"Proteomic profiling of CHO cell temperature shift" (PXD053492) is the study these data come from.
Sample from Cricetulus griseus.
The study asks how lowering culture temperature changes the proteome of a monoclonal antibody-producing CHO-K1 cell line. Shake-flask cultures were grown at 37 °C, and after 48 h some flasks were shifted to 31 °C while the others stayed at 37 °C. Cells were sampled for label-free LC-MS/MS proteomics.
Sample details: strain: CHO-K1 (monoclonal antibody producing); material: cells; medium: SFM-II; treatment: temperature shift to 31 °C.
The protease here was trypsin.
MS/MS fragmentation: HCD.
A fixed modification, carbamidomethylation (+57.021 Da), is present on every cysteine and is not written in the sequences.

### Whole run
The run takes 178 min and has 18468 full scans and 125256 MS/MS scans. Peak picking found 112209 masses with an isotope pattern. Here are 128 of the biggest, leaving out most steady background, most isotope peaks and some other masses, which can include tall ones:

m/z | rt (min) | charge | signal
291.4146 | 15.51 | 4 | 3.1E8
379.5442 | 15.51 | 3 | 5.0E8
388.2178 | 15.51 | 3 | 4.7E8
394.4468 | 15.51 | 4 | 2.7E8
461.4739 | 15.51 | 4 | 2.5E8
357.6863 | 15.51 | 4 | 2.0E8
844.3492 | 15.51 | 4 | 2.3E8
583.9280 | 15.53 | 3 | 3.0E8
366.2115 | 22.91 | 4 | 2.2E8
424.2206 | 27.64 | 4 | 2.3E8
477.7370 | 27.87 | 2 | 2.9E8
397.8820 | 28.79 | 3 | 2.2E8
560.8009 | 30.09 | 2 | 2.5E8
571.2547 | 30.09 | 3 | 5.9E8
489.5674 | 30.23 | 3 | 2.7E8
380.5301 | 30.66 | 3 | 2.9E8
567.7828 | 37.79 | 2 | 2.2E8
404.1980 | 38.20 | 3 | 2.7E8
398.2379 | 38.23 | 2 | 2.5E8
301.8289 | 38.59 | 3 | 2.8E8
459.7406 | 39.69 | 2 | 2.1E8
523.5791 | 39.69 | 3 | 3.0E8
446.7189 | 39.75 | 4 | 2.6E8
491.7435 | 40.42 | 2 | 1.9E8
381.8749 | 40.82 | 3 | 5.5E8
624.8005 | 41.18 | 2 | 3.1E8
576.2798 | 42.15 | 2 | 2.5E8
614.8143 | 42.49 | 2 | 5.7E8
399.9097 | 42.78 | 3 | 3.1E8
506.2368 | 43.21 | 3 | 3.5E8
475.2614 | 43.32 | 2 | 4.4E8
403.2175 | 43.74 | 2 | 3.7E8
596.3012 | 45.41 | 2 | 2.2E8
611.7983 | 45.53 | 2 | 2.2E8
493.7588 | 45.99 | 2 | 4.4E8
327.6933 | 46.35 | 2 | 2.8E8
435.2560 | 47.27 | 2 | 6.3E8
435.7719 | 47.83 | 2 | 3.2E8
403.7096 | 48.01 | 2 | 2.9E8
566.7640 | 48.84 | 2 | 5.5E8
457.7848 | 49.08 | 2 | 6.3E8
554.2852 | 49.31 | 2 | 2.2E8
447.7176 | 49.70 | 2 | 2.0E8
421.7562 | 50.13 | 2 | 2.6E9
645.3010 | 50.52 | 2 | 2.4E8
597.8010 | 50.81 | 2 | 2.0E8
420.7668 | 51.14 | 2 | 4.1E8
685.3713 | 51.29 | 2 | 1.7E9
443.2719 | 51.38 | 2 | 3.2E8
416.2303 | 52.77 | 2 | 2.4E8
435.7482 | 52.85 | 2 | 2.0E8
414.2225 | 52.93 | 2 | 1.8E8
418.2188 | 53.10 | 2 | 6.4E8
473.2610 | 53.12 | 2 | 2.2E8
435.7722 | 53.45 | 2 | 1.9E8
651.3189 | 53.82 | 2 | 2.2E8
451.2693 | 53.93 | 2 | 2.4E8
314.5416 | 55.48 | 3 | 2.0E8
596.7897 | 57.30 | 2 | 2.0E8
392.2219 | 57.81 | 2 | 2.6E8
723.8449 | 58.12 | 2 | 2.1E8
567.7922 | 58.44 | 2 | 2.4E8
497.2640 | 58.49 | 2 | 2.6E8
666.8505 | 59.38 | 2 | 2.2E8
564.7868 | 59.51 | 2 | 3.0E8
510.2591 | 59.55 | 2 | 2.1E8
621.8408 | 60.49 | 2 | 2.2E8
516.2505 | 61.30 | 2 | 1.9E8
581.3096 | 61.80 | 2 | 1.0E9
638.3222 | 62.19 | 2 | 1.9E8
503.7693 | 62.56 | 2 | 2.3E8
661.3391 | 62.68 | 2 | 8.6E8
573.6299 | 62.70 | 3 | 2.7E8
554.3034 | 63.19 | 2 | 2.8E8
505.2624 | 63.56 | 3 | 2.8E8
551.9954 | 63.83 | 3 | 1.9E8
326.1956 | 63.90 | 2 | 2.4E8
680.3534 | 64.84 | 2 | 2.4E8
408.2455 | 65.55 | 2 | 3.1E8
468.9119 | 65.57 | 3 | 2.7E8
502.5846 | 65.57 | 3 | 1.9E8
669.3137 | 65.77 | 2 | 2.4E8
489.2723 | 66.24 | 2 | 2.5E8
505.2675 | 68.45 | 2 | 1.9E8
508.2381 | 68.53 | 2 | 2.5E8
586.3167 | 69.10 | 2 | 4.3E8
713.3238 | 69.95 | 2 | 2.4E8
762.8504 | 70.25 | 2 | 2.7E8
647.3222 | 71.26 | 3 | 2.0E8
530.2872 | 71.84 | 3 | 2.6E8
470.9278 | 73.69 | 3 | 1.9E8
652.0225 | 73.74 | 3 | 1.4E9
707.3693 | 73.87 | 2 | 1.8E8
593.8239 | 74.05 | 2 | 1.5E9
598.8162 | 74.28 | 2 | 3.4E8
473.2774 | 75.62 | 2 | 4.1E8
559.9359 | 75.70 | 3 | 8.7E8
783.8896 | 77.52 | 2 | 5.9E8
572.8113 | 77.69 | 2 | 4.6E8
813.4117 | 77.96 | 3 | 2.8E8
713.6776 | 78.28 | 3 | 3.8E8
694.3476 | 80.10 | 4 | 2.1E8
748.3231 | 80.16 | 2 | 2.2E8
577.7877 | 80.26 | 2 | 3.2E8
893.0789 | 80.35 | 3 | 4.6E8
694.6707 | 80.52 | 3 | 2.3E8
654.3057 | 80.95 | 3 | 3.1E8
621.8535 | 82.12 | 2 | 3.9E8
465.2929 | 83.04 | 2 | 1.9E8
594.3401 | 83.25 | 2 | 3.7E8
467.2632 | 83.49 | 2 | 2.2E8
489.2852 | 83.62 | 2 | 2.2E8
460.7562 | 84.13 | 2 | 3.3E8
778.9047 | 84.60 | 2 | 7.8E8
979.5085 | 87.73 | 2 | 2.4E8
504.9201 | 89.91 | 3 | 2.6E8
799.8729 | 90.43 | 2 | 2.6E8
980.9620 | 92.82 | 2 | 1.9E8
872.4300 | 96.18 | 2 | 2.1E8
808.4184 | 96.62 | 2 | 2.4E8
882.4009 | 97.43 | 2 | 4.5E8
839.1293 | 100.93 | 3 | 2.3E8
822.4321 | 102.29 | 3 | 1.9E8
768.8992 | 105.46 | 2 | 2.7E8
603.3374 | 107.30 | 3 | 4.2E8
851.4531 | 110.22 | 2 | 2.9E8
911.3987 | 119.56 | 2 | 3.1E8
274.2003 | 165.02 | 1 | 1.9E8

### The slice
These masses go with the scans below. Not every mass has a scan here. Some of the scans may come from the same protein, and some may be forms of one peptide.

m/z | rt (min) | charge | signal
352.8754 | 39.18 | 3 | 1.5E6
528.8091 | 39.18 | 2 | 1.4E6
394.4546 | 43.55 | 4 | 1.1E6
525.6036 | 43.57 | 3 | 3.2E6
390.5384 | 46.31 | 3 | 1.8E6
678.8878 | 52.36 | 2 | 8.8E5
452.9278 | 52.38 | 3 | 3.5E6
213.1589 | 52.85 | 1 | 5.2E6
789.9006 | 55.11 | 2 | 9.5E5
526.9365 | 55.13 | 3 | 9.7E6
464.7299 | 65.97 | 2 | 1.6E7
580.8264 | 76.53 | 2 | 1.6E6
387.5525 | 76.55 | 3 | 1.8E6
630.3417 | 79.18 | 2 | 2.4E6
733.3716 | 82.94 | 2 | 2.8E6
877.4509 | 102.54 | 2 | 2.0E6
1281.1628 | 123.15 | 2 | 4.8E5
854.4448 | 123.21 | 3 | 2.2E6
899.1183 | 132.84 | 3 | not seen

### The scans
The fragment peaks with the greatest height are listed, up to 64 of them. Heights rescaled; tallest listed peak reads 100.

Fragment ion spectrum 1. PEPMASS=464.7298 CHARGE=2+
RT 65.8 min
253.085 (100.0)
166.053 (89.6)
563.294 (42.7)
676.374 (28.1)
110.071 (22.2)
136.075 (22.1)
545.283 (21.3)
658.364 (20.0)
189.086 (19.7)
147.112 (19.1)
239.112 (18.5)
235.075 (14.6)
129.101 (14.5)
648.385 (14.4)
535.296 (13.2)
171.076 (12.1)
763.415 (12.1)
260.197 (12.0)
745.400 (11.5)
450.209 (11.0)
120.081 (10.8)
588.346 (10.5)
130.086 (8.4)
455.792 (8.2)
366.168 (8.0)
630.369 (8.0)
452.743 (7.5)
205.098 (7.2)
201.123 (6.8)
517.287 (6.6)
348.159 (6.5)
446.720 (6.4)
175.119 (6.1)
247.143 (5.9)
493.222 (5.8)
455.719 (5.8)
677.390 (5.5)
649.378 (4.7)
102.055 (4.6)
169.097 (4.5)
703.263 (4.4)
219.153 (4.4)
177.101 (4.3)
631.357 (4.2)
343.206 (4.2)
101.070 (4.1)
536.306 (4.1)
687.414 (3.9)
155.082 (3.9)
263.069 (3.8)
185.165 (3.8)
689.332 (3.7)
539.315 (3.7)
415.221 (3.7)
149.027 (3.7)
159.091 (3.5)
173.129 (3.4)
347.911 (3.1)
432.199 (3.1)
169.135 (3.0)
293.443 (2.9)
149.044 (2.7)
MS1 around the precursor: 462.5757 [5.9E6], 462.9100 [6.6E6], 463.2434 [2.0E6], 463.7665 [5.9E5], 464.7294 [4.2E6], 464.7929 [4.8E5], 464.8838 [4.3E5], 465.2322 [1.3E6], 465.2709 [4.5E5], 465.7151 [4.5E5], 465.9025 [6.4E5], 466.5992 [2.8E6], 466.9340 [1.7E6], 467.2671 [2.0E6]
Labelled peaks: -
Interpretation: no reliable match

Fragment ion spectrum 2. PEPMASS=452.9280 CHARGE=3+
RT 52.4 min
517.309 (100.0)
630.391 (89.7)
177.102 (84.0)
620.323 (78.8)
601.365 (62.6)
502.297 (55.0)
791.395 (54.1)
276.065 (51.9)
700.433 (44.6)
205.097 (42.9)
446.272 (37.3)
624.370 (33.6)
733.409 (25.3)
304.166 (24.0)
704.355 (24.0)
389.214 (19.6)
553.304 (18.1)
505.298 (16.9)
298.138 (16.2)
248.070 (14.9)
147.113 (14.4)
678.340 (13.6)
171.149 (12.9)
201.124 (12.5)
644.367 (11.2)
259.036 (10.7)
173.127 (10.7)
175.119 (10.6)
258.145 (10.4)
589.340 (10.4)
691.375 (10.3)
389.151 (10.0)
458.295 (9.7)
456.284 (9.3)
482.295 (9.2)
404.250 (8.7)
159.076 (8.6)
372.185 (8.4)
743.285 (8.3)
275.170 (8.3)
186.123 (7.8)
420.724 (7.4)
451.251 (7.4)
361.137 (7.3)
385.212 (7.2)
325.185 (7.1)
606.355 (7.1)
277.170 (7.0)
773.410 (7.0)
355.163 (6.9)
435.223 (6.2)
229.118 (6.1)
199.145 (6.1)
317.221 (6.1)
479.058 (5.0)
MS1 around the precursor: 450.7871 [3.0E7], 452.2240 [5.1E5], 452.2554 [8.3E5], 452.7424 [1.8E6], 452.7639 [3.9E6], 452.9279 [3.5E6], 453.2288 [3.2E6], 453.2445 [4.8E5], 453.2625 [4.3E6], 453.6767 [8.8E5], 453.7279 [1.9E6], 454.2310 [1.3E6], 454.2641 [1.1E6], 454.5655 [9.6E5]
Labelled peaks: 147.113 y1; 277.170 b5++; 317.221 y3; 404.250 y4; 451.251 y9++; 456.284 b4; 505.298 y5; 606.355 b6-H2O; 620.323 y6; 624.370 b6; 733.409 y7
Interpretation: VKVEPAIDTSGIK - 0.99
Protein: Filamin, beta (Flnb, G3HFM4)
Likely interfering peptide: GFVVINQK, 2+, precursor 452.76. Ions: 205.097 b2; 275.170 y2; 304.166 b3; 389.214 y3; 502.297 y4; 601.365 y5; 700.433 y6

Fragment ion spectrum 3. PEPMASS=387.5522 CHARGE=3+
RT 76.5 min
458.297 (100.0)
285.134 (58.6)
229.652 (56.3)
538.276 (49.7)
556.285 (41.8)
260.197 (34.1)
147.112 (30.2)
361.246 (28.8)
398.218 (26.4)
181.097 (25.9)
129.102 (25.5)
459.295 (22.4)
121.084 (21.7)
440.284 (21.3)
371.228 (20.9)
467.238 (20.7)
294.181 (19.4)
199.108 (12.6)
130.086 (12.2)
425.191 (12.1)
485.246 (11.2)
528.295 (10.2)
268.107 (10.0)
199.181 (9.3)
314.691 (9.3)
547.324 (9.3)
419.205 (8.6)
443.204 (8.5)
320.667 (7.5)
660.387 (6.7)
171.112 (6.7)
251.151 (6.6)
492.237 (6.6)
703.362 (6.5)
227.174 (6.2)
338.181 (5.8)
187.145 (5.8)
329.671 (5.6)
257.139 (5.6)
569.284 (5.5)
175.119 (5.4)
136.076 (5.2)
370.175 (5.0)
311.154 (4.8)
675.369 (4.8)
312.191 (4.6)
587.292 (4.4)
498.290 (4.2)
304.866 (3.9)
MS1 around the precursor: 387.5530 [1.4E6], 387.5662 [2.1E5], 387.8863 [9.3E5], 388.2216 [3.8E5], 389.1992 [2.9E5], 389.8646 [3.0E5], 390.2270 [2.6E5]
Labelled peaks: 129.102 y1-H2O; 130.086 y1-NH3; 147.112 y1; 171.112 int. PT-CO; 181.097 int. PT-H2O; 199.108 int. PT; 229.652 y4++; 251.151 int. HI; 257.139 a2; 260.197 y2; 285.134 b2; 294.181 y5-H2O++; 312.191 int. PTL; 338.181 int. HIS; 361.246 y3; 398.218 b3; 440.284 y4-H2O; 458.297 y4; 467.238 b4-H2O; 485.246 b4; 498.290 y9-H2O++; 528.295 a5; 538.276 b5-H2O; 556.285 b5; 703.362 b6
Interpretation: FHISAFPTLK - 0.99
Protein: Protein disulfide-isomerase A5 (H671_4g11747, A0A061I5T5)

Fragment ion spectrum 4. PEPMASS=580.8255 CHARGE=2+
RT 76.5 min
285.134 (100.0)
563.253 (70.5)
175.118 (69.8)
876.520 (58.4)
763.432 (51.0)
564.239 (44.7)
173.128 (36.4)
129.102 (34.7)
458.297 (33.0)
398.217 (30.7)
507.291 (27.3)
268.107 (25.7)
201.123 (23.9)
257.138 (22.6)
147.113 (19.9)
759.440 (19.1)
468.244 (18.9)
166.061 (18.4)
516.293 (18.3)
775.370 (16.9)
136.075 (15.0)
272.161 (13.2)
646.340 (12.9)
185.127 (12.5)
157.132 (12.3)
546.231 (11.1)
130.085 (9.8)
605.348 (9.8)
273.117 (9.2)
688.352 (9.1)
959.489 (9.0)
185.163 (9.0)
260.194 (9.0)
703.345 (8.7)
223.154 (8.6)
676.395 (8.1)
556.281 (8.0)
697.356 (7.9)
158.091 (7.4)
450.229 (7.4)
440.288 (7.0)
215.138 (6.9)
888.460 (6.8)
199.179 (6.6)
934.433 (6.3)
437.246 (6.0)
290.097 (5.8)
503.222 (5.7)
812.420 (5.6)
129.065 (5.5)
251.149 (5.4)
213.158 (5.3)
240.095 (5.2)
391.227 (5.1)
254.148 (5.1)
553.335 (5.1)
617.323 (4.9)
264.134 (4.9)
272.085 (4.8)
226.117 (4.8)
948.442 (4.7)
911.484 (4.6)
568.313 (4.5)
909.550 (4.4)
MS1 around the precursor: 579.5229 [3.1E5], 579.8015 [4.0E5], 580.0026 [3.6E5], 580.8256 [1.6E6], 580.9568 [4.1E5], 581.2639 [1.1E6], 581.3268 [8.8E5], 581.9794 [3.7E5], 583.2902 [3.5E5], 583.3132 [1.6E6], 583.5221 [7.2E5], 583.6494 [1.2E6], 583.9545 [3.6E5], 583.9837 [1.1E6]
Same neutral mass as scan 3, in a different charge state and at about the same time. Recurring here: scan 3's b2, b3, b5, y1, y2 and y4.
Labelled peaks: 129.102 y1-H2O; 130.085 y1-NH3; 147.113 y1; 254.148 int. ISA-H2O; 257.138 a2; 260.194 y2; 272.161 int. ISA; 285.134 b2; 398.217 b3; 440.288 y4-H2O; 458.297 y4; 507.291 y9++; 556.281 b5; 676.395 y6; 703.345 b6; 763.432 y7; 876.520 y8
Interpretation: FHISAFPTLK - 0.99
Protein: Protein disulfide-isomerase A5 (H671_4g11747, A0A061I5T5)

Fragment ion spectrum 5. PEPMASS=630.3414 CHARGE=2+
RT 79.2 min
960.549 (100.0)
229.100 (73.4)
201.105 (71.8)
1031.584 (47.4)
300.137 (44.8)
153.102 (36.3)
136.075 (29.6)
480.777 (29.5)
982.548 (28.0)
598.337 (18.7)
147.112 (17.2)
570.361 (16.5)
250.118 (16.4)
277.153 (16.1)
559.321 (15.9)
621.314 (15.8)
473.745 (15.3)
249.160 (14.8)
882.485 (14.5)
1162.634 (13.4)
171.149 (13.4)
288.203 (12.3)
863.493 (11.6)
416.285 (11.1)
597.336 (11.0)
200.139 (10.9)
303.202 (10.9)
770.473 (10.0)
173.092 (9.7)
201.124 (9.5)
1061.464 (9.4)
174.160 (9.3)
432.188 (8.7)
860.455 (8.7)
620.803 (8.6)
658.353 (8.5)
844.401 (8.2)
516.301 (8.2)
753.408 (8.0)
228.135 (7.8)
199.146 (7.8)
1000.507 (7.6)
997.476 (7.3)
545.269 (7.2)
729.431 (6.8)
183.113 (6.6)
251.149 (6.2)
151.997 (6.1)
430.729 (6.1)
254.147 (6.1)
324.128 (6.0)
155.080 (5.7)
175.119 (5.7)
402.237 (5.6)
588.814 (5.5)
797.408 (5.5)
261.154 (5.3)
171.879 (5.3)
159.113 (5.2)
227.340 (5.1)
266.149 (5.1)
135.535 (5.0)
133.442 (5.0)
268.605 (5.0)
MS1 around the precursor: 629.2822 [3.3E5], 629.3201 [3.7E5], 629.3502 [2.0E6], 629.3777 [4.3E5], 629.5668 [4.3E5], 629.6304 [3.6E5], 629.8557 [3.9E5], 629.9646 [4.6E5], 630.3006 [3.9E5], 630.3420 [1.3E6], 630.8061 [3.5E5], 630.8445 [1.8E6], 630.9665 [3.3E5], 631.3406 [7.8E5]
Labelled peaks: 136.075 imm Y; 147.112 y1; 155.080 int. PG; 201.105 a2; 229.100 b2; 249.160 int. YL-CO; 277.153 int. YL; 300.137 b3; 303.202 y3; 416.285 y4; 432.188 int. PGNY; 480.777 y9++; 516.301 y10++; 545.269 int. PGNYL; 658.353 int. PGNYLI; 844.401 b8; 863.493 y8; 960.549 y9; 997.476 b10-NH3; 1031.584 y10; 1162.634 y11
Interpretation: PMAPGNYLIGVK - 0.99
Protein: Filamin, beta (Flnb, G3HFM4)

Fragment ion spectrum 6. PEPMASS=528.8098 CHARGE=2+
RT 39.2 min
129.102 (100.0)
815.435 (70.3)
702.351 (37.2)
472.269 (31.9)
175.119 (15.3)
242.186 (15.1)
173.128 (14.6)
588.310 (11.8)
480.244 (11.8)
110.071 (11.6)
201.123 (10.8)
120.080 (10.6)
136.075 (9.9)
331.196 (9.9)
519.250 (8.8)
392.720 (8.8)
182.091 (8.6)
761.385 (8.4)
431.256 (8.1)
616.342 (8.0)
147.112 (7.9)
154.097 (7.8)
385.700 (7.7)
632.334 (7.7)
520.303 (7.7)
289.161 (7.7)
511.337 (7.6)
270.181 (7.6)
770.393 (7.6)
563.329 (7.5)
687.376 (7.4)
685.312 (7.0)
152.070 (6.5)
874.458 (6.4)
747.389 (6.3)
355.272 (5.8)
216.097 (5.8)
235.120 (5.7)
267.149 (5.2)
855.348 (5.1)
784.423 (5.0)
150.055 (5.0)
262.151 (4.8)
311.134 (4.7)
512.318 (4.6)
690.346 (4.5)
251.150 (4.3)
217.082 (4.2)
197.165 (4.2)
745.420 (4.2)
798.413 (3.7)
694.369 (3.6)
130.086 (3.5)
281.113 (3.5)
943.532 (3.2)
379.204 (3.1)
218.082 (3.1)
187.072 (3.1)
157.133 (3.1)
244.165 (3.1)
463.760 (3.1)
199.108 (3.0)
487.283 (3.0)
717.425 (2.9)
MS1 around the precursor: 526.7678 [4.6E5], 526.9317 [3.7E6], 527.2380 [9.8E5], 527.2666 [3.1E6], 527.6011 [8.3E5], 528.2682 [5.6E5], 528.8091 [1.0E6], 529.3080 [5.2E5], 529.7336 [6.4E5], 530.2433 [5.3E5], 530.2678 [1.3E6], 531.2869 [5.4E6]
Labelled peaks: 175.119 y1; 242.186 b2; 289.161 y2; 355.272 b3; 463.760 y8-NH3++; 472.269 y8++; 520.303 parent-NH3++; 588.310 y5; 702.351 y6; 798.413 y7-NH3; 815.435 y7; 943.532 y8
Interpretation: IKINGLENR - 0.99
Protein: Filamin, beta (Flnb, G3HFM4)

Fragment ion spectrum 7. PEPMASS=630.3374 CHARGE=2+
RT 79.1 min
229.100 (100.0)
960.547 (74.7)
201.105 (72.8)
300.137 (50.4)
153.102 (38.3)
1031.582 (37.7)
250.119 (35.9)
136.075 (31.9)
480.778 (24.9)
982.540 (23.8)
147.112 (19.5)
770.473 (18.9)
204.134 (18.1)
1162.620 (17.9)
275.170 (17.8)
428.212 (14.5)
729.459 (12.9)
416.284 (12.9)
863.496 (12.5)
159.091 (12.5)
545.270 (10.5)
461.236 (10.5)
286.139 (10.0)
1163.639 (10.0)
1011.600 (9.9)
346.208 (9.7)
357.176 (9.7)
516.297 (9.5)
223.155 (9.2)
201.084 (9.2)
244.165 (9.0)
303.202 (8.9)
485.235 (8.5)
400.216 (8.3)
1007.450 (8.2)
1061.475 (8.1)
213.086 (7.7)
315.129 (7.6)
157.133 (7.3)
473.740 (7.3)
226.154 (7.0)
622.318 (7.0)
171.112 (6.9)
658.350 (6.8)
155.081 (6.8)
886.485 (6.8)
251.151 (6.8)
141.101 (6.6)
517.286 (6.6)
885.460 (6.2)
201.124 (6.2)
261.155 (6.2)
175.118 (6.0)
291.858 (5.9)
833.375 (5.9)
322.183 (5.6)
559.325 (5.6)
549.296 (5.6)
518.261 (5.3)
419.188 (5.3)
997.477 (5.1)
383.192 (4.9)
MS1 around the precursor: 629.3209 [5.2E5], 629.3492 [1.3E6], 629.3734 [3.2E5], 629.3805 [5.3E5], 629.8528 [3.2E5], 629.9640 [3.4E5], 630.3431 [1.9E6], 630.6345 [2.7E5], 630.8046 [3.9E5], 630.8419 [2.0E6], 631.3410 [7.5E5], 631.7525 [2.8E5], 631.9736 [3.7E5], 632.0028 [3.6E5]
The same precursor as scan 5 and at about the same time. Recurring here: scan 5's y3, y4, y8, y9, y9++, y10, y10++ and y11.
Labelled peaks: 136.075 imm Y; 147.112 y1; 155.081 int. PG; 171.112 int. IG; 201.105 a2; 229.100 b2; 300.137 b3; 303.202 y3; 416.284 y4; 480.778 y9++; 516.297 y10++; 545.270 int. PGNYL; 658.350 int. PGNYLI; 863.496 y8; 960.547 y9; 997.477 b10-NH3; 1031.582 y10; 1162.620 y11
Interpretation: PMAPGNYLIGVK - 0.90
Protein: Filamin, beta (Flnb, G3HFM4)

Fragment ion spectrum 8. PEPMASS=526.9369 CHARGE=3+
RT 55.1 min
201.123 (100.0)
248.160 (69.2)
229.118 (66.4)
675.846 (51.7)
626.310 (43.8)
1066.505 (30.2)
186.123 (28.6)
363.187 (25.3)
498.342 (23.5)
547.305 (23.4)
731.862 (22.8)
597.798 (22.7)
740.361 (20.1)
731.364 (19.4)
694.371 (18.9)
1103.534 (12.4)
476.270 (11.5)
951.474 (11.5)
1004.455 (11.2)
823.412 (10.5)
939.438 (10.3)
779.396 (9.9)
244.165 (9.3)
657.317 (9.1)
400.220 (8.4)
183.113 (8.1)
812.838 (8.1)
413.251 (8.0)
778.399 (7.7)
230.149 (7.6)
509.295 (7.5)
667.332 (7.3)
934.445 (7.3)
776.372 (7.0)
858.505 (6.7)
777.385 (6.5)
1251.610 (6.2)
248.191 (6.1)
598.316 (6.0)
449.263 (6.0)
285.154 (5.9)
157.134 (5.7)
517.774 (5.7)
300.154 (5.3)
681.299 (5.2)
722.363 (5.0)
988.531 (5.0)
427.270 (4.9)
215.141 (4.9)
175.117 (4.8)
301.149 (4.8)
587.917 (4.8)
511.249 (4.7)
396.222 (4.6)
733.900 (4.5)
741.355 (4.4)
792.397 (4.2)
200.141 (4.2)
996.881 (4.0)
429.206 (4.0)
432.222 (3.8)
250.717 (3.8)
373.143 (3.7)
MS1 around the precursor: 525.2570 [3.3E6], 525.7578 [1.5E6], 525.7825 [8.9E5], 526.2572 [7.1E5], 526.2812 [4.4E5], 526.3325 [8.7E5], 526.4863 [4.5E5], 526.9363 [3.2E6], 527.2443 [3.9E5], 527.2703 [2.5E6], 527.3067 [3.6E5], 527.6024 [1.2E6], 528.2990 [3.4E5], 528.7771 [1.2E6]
Labelled peaks: 186.123 int. GK; 201.123 a2; 229.118 b2; 230.149 y2-H2O; 248.160 y2; 300.154 int. AID; 301.149 int. GKD; 363.187 y3; 400.220 int. VGKD; 429.206 int. GKDQ; 476.270 y4; 547.305 y5; 597.798 y10++; 626.310 y11++; 657.317 b12-H2O++; 667.332 y12-NH3++; 675.846 y12++; 694.371 y6; 731.364 y13-H2O++; 731.862 y13-NH3++; 740.361 y13++; 823.412 y7; 934.445 y8-NH3; 951.474 y8; 1066.505 y9; 1103.534 b10; 1251.610 y11
Interpretation: VEVGKDQEFAIDTK - 0.99
Protein: Filamin, beta (Flnb, G3HFM4)

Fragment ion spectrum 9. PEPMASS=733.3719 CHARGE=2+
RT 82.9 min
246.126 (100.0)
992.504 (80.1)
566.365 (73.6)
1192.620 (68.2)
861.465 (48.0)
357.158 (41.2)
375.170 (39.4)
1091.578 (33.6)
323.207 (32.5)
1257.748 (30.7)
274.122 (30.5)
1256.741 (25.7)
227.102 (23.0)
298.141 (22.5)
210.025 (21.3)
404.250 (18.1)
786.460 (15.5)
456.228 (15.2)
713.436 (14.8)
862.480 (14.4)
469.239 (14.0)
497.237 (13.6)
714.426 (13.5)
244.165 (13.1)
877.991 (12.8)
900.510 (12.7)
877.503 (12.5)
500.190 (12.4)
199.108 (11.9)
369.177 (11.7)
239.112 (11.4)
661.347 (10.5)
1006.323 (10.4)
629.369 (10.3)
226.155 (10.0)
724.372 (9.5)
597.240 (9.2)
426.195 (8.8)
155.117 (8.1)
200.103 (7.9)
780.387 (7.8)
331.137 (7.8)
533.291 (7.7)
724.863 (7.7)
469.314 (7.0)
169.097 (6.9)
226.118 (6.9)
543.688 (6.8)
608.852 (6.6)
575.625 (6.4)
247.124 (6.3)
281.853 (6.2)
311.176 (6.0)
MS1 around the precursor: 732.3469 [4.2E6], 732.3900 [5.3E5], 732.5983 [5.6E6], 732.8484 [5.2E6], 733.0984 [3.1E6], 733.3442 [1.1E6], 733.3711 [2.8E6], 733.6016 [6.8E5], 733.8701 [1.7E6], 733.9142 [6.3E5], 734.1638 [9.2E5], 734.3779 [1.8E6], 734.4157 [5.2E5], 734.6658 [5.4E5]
Labelled peaks: 246.126 a2; 274.122 b2; 357.158 b3-H2O; 375.170 b3; 404.250 y4; 456.228 b4-H2O; 533.291 y5; 661.347 y6; 724.372 parent-H2O++; 724.863 parent-NH3++; 861.465 y8; 992.504 y9; 1091.578 y10; 1192.620 y11
Interpretation: CLTVMSLQESGLK - 0.99
Protein: Filamin, beta (Flnb, G3HFM4)

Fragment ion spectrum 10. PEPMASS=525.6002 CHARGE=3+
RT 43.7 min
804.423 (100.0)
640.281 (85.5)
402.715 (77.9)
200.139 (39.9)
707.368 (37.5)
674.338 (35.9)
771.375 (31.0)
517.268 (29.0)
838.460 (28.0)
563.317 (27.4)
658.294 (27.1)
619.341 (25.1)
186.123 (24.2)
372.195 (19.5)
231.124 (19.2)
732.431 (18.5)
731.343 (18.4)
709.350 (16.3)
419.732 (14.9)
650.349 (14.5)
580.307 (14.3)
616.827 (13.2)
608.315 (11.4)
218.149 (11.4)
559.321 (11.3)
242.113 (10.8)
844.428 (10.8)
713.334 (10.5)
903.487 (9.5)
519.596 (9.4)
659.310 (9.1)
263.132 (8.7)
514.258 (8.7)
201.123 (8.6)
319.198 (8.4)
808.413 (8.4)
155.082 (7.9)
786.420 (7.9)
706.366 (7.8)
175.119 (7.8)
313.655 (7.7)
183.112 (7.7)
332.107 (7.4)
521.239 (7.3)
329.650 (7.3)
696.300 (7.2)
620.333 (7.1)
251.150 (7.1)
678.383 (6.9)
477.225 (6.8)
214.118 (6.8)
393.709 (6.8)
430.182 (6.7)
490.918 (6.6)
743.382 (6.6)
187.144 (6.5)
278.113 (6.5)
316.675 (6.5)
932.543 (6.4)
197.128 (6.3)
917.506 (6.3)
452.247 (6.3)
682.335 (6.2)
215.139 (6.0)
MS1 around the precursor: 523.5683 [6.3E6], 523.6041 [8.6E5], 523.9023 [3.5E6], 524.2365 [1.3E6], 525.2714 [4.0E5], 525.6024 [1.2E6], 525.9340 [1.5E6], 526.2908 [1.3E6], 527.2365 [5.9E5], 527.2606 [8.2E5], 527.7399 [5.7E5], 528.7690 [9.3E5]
Labelled peaks: 155.082 int. PG; 200.139 y2-H2O; 201.123 y2-NH3; 218.149 y2; 242.113 int. PGS; 251.150 int. HI; 278.113 b2; 316.675 y6-H2O++; 319.198 y3; 329.650 b5++; 393.709 y8-H2O++; 402.715 y8++; 519.596 parent-H2O+++; 521.239 b4; 563.317 y5; 640.281 b5-H2O; 650.349 y6; 658.294 b5; 706.366 y13++; 707.368 y7; 743.382 a6; 771.375 b6; 786.420 y8-H2O; 804.423 y8; 917.506 y9
Interpretation: YNDKHIPGSPFTAK - 0.99
Protein: Filamin, beta (Flnb, G3HFM4)
Likely interfering peptide: RGNNTTSLLSQSVAK, 3+, precursor 525.95. Ions: 619.341 y6; 731.343 b7; 844.428 b8; 932.543 y9

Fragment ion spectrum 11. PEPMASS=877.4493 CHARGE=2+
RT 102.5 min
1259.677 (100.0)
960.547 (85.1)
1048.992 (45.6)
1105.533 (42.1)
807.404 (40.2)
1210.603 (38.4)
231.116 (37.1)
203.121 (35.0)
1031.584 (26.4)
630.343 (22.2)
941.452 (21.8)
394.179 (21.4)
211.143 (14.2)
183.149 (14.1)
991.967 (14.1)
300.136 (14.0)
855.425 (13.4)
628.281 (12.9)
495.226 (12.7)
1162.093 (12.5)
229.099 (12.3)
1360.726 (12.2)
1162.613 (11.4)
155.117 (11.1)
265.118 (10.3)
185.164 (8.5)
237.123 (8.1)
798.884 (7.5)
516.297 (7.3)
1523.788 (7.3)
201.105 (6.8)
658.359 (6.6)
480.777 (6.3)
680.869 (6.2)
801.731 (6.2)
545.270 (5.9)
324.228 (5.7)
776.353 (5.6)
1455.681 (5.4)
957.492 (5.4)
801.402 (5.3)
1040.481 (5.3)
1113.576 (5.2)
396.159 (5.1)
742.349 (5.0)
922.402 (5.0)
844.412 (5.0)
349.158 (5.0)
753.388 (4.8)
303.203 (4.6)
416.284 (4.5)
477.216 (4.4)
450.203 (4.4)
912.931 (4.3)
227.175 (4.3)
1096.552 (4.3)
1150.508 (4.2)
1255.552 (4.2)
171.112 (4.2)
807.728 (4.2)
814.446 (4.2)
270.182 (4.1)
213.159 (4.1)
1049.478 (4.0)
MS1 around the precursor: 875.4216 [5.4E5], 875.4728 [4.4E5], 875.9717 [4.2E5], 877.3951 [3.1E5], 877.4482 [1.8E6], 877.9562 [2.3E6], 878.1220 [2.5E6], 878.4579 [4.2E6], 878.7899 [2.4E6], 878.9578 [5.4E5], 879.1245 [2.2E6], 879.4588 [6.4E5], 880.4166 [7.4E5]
Against scan 5, this peptide measures about 494.22 Da heavier. The peaks in common include scan 5's y3, y4, y9, y9++, y10 and y10++.
Labelled peaks: 171.112 int. IG; 201.105 int. PM-CO; 203.121 a2; 227.175 int. LI; 229.099 int. PM; 231.116 b2; 237.123 int. YT-CO; 265.118 int. YT; 270.182 int. IGV; 300.136 int. PMA; 303.203 y3; 394.179 b3; 396.159 int. MYT; 416.284 y4; 477.216 b4-H2O; 480.777 y9++; 495.226 b4; 516.297 y10++; 545.270 int. PGNYL; 630.343 y12++; 658.359 int. PGNYLI; 680.869 y13++; 753.388 y14-H2O++; 960.547 y9; 1031.584 y10; 1259.677 y12; 1360.726 y13; 1523.788 y14
Interpretation: VMYTPMAPGNYLIGVK - 0.99
Protein: Filamin, beta (Flnb, G3HFM4)

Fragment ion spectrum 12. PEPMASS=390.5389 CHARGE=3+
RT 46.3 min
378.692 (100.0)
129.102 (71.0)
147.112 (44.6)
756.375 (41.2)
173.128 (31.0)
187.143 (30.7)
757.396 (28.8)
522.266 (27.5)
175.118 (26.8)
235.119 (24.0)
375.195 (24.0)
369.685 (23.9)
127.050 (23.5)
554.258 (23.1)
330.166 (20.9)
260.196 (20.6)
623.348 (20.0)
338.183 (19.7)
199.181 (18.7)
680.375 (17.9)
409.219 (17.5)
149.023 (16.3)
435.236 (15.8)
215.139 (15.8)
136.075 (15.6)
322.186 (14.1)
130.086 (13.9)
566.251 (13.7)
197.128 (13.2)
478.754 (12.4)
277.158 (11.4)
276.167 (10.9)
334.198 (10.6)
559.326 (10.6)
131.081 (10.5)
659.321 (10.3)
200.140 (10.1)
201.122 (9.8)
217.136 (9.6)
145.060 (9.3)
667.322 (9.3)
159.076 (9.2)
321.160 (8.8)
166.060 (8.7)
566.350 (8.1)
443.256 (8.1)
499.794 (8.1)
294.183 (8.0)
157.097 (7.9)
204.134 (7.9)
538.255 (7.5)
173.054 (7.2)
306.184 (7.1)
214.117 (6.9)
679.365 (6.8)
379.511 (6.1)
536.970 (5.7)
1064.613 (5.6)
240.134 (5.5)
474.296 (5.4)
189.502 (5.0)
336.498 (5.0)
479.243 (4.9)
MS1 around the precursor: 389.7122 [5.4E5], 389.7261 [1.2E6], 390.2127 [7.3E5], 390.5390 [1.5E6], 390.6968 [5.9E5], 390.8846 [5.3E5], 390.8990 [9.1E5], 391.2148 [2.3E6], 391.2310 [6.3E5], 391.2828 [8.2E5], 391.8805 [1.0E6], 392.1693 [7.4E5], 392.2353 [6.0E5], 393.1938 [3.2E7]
Labelled peaks: 136.075 imm Y; 175.118 y1; 214.117 b3; 321.160 y2-NH3; 330.166 y5++; 338.183 y2; 369.685 y6-H2O++; 378.692 y6++; 435.236 y3; 478.754 y8++; 522.266 y4; 659.321 y5; 756.375 y6
Interpretation: GGVSIPHSPYR - 0.99
Protein: Filamin, beta (Flnb, G3HFM4)

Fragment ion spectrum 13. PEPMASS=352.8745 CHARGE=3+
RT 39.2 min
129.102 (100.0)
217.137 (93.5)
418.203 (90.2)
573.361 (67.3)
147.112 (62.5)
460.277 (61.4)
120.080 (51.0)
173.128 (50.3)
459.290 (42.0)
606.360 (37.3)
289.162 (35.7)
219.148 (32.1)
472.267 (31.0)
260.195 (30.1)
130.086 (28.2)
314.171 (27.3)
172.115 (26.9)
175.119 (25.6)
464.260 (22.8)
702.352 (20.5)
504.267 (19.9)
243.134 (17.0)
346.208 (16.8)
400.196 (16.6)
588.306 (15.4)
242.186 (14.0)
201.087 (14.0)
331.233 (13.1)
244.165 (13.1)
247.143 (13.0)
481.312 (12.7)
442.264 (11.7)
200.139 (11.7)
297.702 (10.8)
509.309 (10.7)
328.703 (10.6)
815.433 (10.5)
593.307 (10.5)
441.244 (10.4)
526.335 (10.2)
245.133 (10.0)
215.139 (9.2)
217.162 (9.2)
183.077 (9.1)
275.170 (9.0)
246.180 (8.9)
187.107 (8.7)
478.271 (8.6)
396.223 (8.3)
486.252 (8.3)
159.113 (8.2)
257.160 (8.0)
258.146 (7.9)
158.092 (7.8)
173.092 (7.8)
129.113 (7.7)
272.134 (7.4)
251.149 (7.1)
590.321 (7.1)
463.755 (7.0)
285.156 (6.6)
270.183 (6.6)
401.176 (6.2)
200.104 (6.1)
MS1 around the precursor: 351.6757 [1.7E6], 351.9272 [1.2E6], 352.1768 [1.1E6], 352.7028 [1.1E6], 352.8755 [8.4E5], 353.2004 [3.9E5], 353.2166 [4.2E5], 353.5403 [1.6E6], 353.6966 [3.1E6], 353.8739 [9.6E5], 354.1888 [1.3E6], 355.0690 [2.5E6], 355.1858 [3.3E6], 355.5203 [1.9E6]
Same neutral mass as scan 6, in a different charge state and at about the same time. The peaks in common include that scan's b2, y1, y2, y5, y6, y7 and y8++.
Labelled peaks: 129.113 imm R; 158.092 y1-NH3; 175.119 y1; 242.186 b2; 272.134 y2-NH3; 285.156 int. ING; 289.162 y2; 400.196 y3-H2O; 401.176 y3-NH3; 418.203 y3; 463.755 y8-NH3++; 472.267 y8++; 509.309 b5-NH3; 526.335 b5; 588.306 y5; 702.352 y6; 815.433 y7
Interpretation: IKINGLENR - 0.99
Protein: Filamin, beta (Flnb, G3HFM4)

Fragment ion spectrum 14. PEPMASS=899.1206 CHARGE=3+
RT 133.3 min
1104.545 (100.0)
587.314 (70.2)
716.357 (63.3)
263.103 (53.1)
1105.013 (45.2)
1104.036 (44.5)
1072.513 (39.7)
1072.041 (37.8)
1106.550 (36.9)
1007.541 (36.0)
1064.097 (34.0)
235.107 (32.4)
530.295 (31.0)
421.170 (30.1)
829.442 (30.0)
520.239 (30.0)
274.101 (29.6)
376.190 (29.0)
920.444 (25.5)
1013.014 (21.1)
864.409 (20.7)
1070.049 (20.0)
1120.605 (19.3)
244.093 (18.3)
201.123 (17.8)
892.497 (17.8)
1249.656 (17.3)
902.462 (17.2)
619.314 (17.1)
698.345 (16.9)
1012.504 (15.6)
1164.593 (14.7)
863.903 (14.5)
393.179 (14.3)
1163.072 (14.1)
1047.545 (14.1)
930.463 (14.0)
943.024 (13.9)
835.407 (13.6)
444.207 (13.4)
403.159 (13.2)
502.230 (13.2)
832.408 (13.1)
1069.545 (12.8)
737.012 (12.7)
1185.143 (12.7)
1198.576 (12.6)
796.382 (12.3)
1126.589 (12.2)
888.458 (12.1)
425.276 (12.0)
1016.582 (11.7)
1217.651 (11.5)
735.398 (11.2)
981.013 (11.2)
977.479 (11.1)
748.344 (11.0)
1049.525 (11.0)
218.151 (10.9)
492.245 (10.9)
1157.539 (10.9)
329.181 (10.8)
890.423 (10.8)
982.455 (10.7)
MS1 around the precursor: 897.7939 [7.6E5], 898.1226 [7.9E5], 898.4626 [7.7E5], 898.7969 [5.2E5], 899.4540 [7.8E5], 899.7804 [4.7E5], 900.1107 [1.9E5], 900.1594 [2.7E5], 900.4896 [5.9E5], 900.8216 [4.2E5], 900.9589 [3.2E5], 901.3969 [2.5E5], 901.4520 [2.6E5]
Labelled peaks: 201.123 y2-NH3; 218.151 y2; 274.101 b3; 329.181 y3-NH3; 393.179 a4; 403.159 b4-H2O; 421.170 b4; 492.245 a5; 502.230 b5-H2O; 520.239 b5; 530.295 y5; 587.314 y6; 619.314 b6; 698.345 y7-H2O; 716.357 y7; 748.344 b7; 829.442 y8; 930.463 b9-H2O; 1047.545 y10; 1217.651 y12
Interpretation: SADFVVESIGSEVGTLGFAIEGPSQAK - 0.90
Protein: Filamin, beta (Flnb, G3HFM4)

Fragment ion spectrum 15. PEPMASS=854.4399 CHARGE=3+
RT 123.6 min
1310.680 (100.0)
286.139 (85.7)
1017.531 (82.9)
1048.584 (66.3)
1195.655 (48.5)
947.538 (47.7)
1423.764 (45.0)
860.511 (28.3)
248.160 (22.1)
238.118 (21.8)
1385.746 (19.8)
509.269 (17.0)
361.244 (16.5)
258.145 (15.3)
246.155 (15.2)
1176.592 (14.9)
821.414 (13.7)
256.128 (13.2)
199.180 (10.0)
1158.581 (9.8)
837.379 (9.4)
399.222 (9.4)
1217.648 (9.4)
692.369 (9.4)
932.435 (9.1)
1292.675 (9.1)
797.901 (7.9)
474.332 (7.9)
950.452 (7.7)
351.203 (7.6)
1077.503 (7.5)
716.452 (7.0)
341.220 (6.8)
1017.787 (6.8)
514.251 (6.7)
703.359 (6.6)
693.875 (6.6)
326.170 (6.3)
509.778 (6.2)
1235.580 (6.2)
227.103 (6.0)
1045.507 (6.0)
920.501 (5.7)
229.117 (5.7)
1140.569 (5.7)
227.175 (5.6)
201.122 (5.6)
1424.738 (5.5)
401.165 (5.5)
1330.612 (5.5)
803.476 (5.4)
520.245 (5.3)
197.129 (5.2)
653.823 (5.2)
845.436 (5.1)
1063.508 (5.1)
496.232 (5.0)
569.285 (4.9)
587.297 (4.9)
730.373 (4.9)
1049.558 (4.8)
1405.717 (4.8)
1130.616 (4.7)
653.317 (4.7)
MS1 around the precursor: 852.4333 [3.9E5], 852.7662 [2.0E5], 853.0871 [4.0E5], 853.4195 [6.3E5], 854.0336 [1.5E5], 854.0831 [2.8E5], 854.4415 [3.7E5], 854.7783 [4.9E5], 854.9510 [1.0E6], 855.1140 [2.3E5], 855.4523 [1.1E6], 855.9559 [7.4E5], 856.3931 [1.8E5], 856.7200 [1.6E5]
Labelled peaks: 201.122 b2; 238.118 int. PAS-H2O; 246.155 y2; 256.128 int. PAS; 258.145 int. GLS; 326.170 int. PVE; 509.269 y9++; 692.369 y6; 821.414 y7; 1017.531 y9; 1130.616 y10; 1158.581 b13-H2O; 1176.592 b13; 1217.648 y11; 1385.746 y13
Interpretation: VTASGPGLSSYGVPASLPVEFAIDAR - 0.90
Protein: Filamin, beta (Flnb, G3HFM4)
Likely interfering peptide: DGIIDFTSGSELLITK, 2+, precursor 854.95. Ions: 248.160 y2; 286.139 b3; 361.244 y3; 399.222 b4; 514.251 b5; 716.452 y6; 860.511 y8; 947.538 y9; 1048.584 y10; 1195.655 y11; 1235.580 b12; 1310.680 y12; 1423.764 y13

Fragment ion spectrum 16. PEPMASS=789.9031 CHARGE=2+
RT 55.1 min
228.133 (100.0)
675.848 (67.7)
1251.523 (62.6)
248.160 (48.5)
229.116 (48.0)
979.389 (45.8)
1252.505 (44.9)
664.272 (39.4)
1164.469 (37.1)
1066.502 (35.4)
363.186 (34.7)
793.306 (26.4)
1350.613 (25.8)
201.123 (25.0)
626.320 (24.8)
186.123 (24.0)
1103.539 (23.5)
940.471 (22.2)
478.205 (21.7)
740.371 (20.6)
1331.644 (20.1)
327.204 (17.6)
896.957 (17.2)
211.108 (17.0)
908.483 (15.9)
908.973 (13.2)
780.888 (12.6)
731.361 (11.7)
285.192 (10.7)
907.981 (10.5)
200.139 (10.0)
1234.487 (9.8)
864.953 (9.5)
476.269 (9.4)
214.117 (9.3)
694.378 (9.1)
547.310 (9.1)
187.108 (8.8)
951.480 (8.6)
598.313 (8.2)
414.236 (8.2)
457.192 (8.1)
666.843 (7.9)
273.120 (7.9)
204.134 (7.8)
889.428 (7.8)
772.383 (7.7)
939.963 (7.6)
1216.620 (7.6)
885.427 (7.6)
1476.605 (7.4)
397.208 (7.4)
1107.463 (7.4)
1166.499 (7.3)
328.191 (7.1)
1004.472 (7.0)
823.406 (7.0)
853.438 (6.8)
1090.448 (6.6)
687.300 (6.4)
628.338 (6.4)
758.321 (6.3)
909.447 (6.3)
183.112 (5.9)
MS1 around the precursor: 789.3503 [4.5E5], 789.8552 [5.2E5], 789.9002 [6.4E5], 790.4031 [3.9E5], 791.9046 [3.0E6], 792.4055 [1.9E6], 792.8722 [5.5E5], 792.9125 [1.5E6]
Same neutral mass as scan 8, in a different charge state and at about the same time. Recurring here: that scan's y5, y6, y7, y8, y9, y11++, y12++ and y13++.
Labelled peaks: 201.123 a2; 211.108 b2-H2O; 229.116 b2; 248.160 y2; 285.192 int. VGK; 328.191 b3; 363.186 y3; 414.236 int. EVGK; 476.269 y4; 547.310 y5; 626.320 y11++; 628.338 b6; 666.843 y12-H2O++; 675.848 y12++; 694.378 y6; 731.361 y13-H2O++; 740.371 y13++; 780.888 parent-H2O++; 823.406 y7; 885.427 b8; 951.480 y8; 1066.502 y9; 1103.539 b10; 1216.620 b11; 1331.644 b12
Interpretation: VEVGKDQEFAIDTK - 0.99
Protein: Filamin, beta (Flnb, G3HFM4)

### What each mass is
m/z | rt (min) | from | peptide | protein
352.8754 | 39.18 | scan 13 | IKINGLENR | Flnb
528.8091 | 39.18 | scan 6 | IKINGLENR | Flnb
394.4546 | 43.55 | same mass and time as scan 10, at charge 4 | YNDKHIPGSPFTAK | Flnb
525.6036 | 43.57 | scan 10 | YNDKHIPGSPFTAK | Flnb
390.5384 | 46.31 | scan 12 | GGVSIPHSPYR | Flnb
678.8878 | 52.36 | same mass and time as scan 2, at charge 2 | VKVEPAIDTSGIK | Flnb
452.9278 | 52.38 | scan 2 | VKVEPAIDTSGIK | Flnb
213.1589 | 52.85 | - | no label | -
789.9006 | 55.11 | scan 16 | VEVGKDQEFAIDTK | Flnb
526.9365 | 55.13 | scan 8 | VEVGKDQEFAIDTK | Flnb
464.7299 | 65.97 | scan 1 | no label | -
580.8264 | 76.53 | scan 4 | FHISAFPTLK | Protein disulfide-isomerase A5 (A0A061I5T5)
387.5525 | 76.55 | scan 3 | FHISAFPTLK | Protein disulfide-isomerase A5 (A0A061I5T5)
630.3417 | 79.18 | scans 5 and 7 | PMAPGNYLIGVK | Flnb
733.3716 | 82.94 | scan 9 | CLTVMSLQESGLK | Flnb
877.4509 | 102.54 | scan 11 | VMYTPMAPGNYLIGVK | Flnb
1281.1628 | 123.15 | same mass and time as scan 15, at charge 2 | VTASGPGLSSYGVPASLPVEFAIDAR | Flnb
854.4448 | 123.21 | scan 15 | VTASGPGLSSYGVPASLPVEFAIDAR | Flnb
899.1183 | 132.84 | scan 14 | SADFVVESIGSEVGTLGFAIEGPSQAK | Flnb

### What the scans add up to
- Scans 2, 5, 6, 7, 8, 9, 10, 11, 12, 13, 14, 15 and 16: 10 peptides of Filamin, beta (Flnb, G3HFM4). These scans cover residues 567-593, 723-733, 947-969, 1220-1232, 1520-1545, 1894-1907, 2289-2301 and 2440-2455 of its 2602 residues.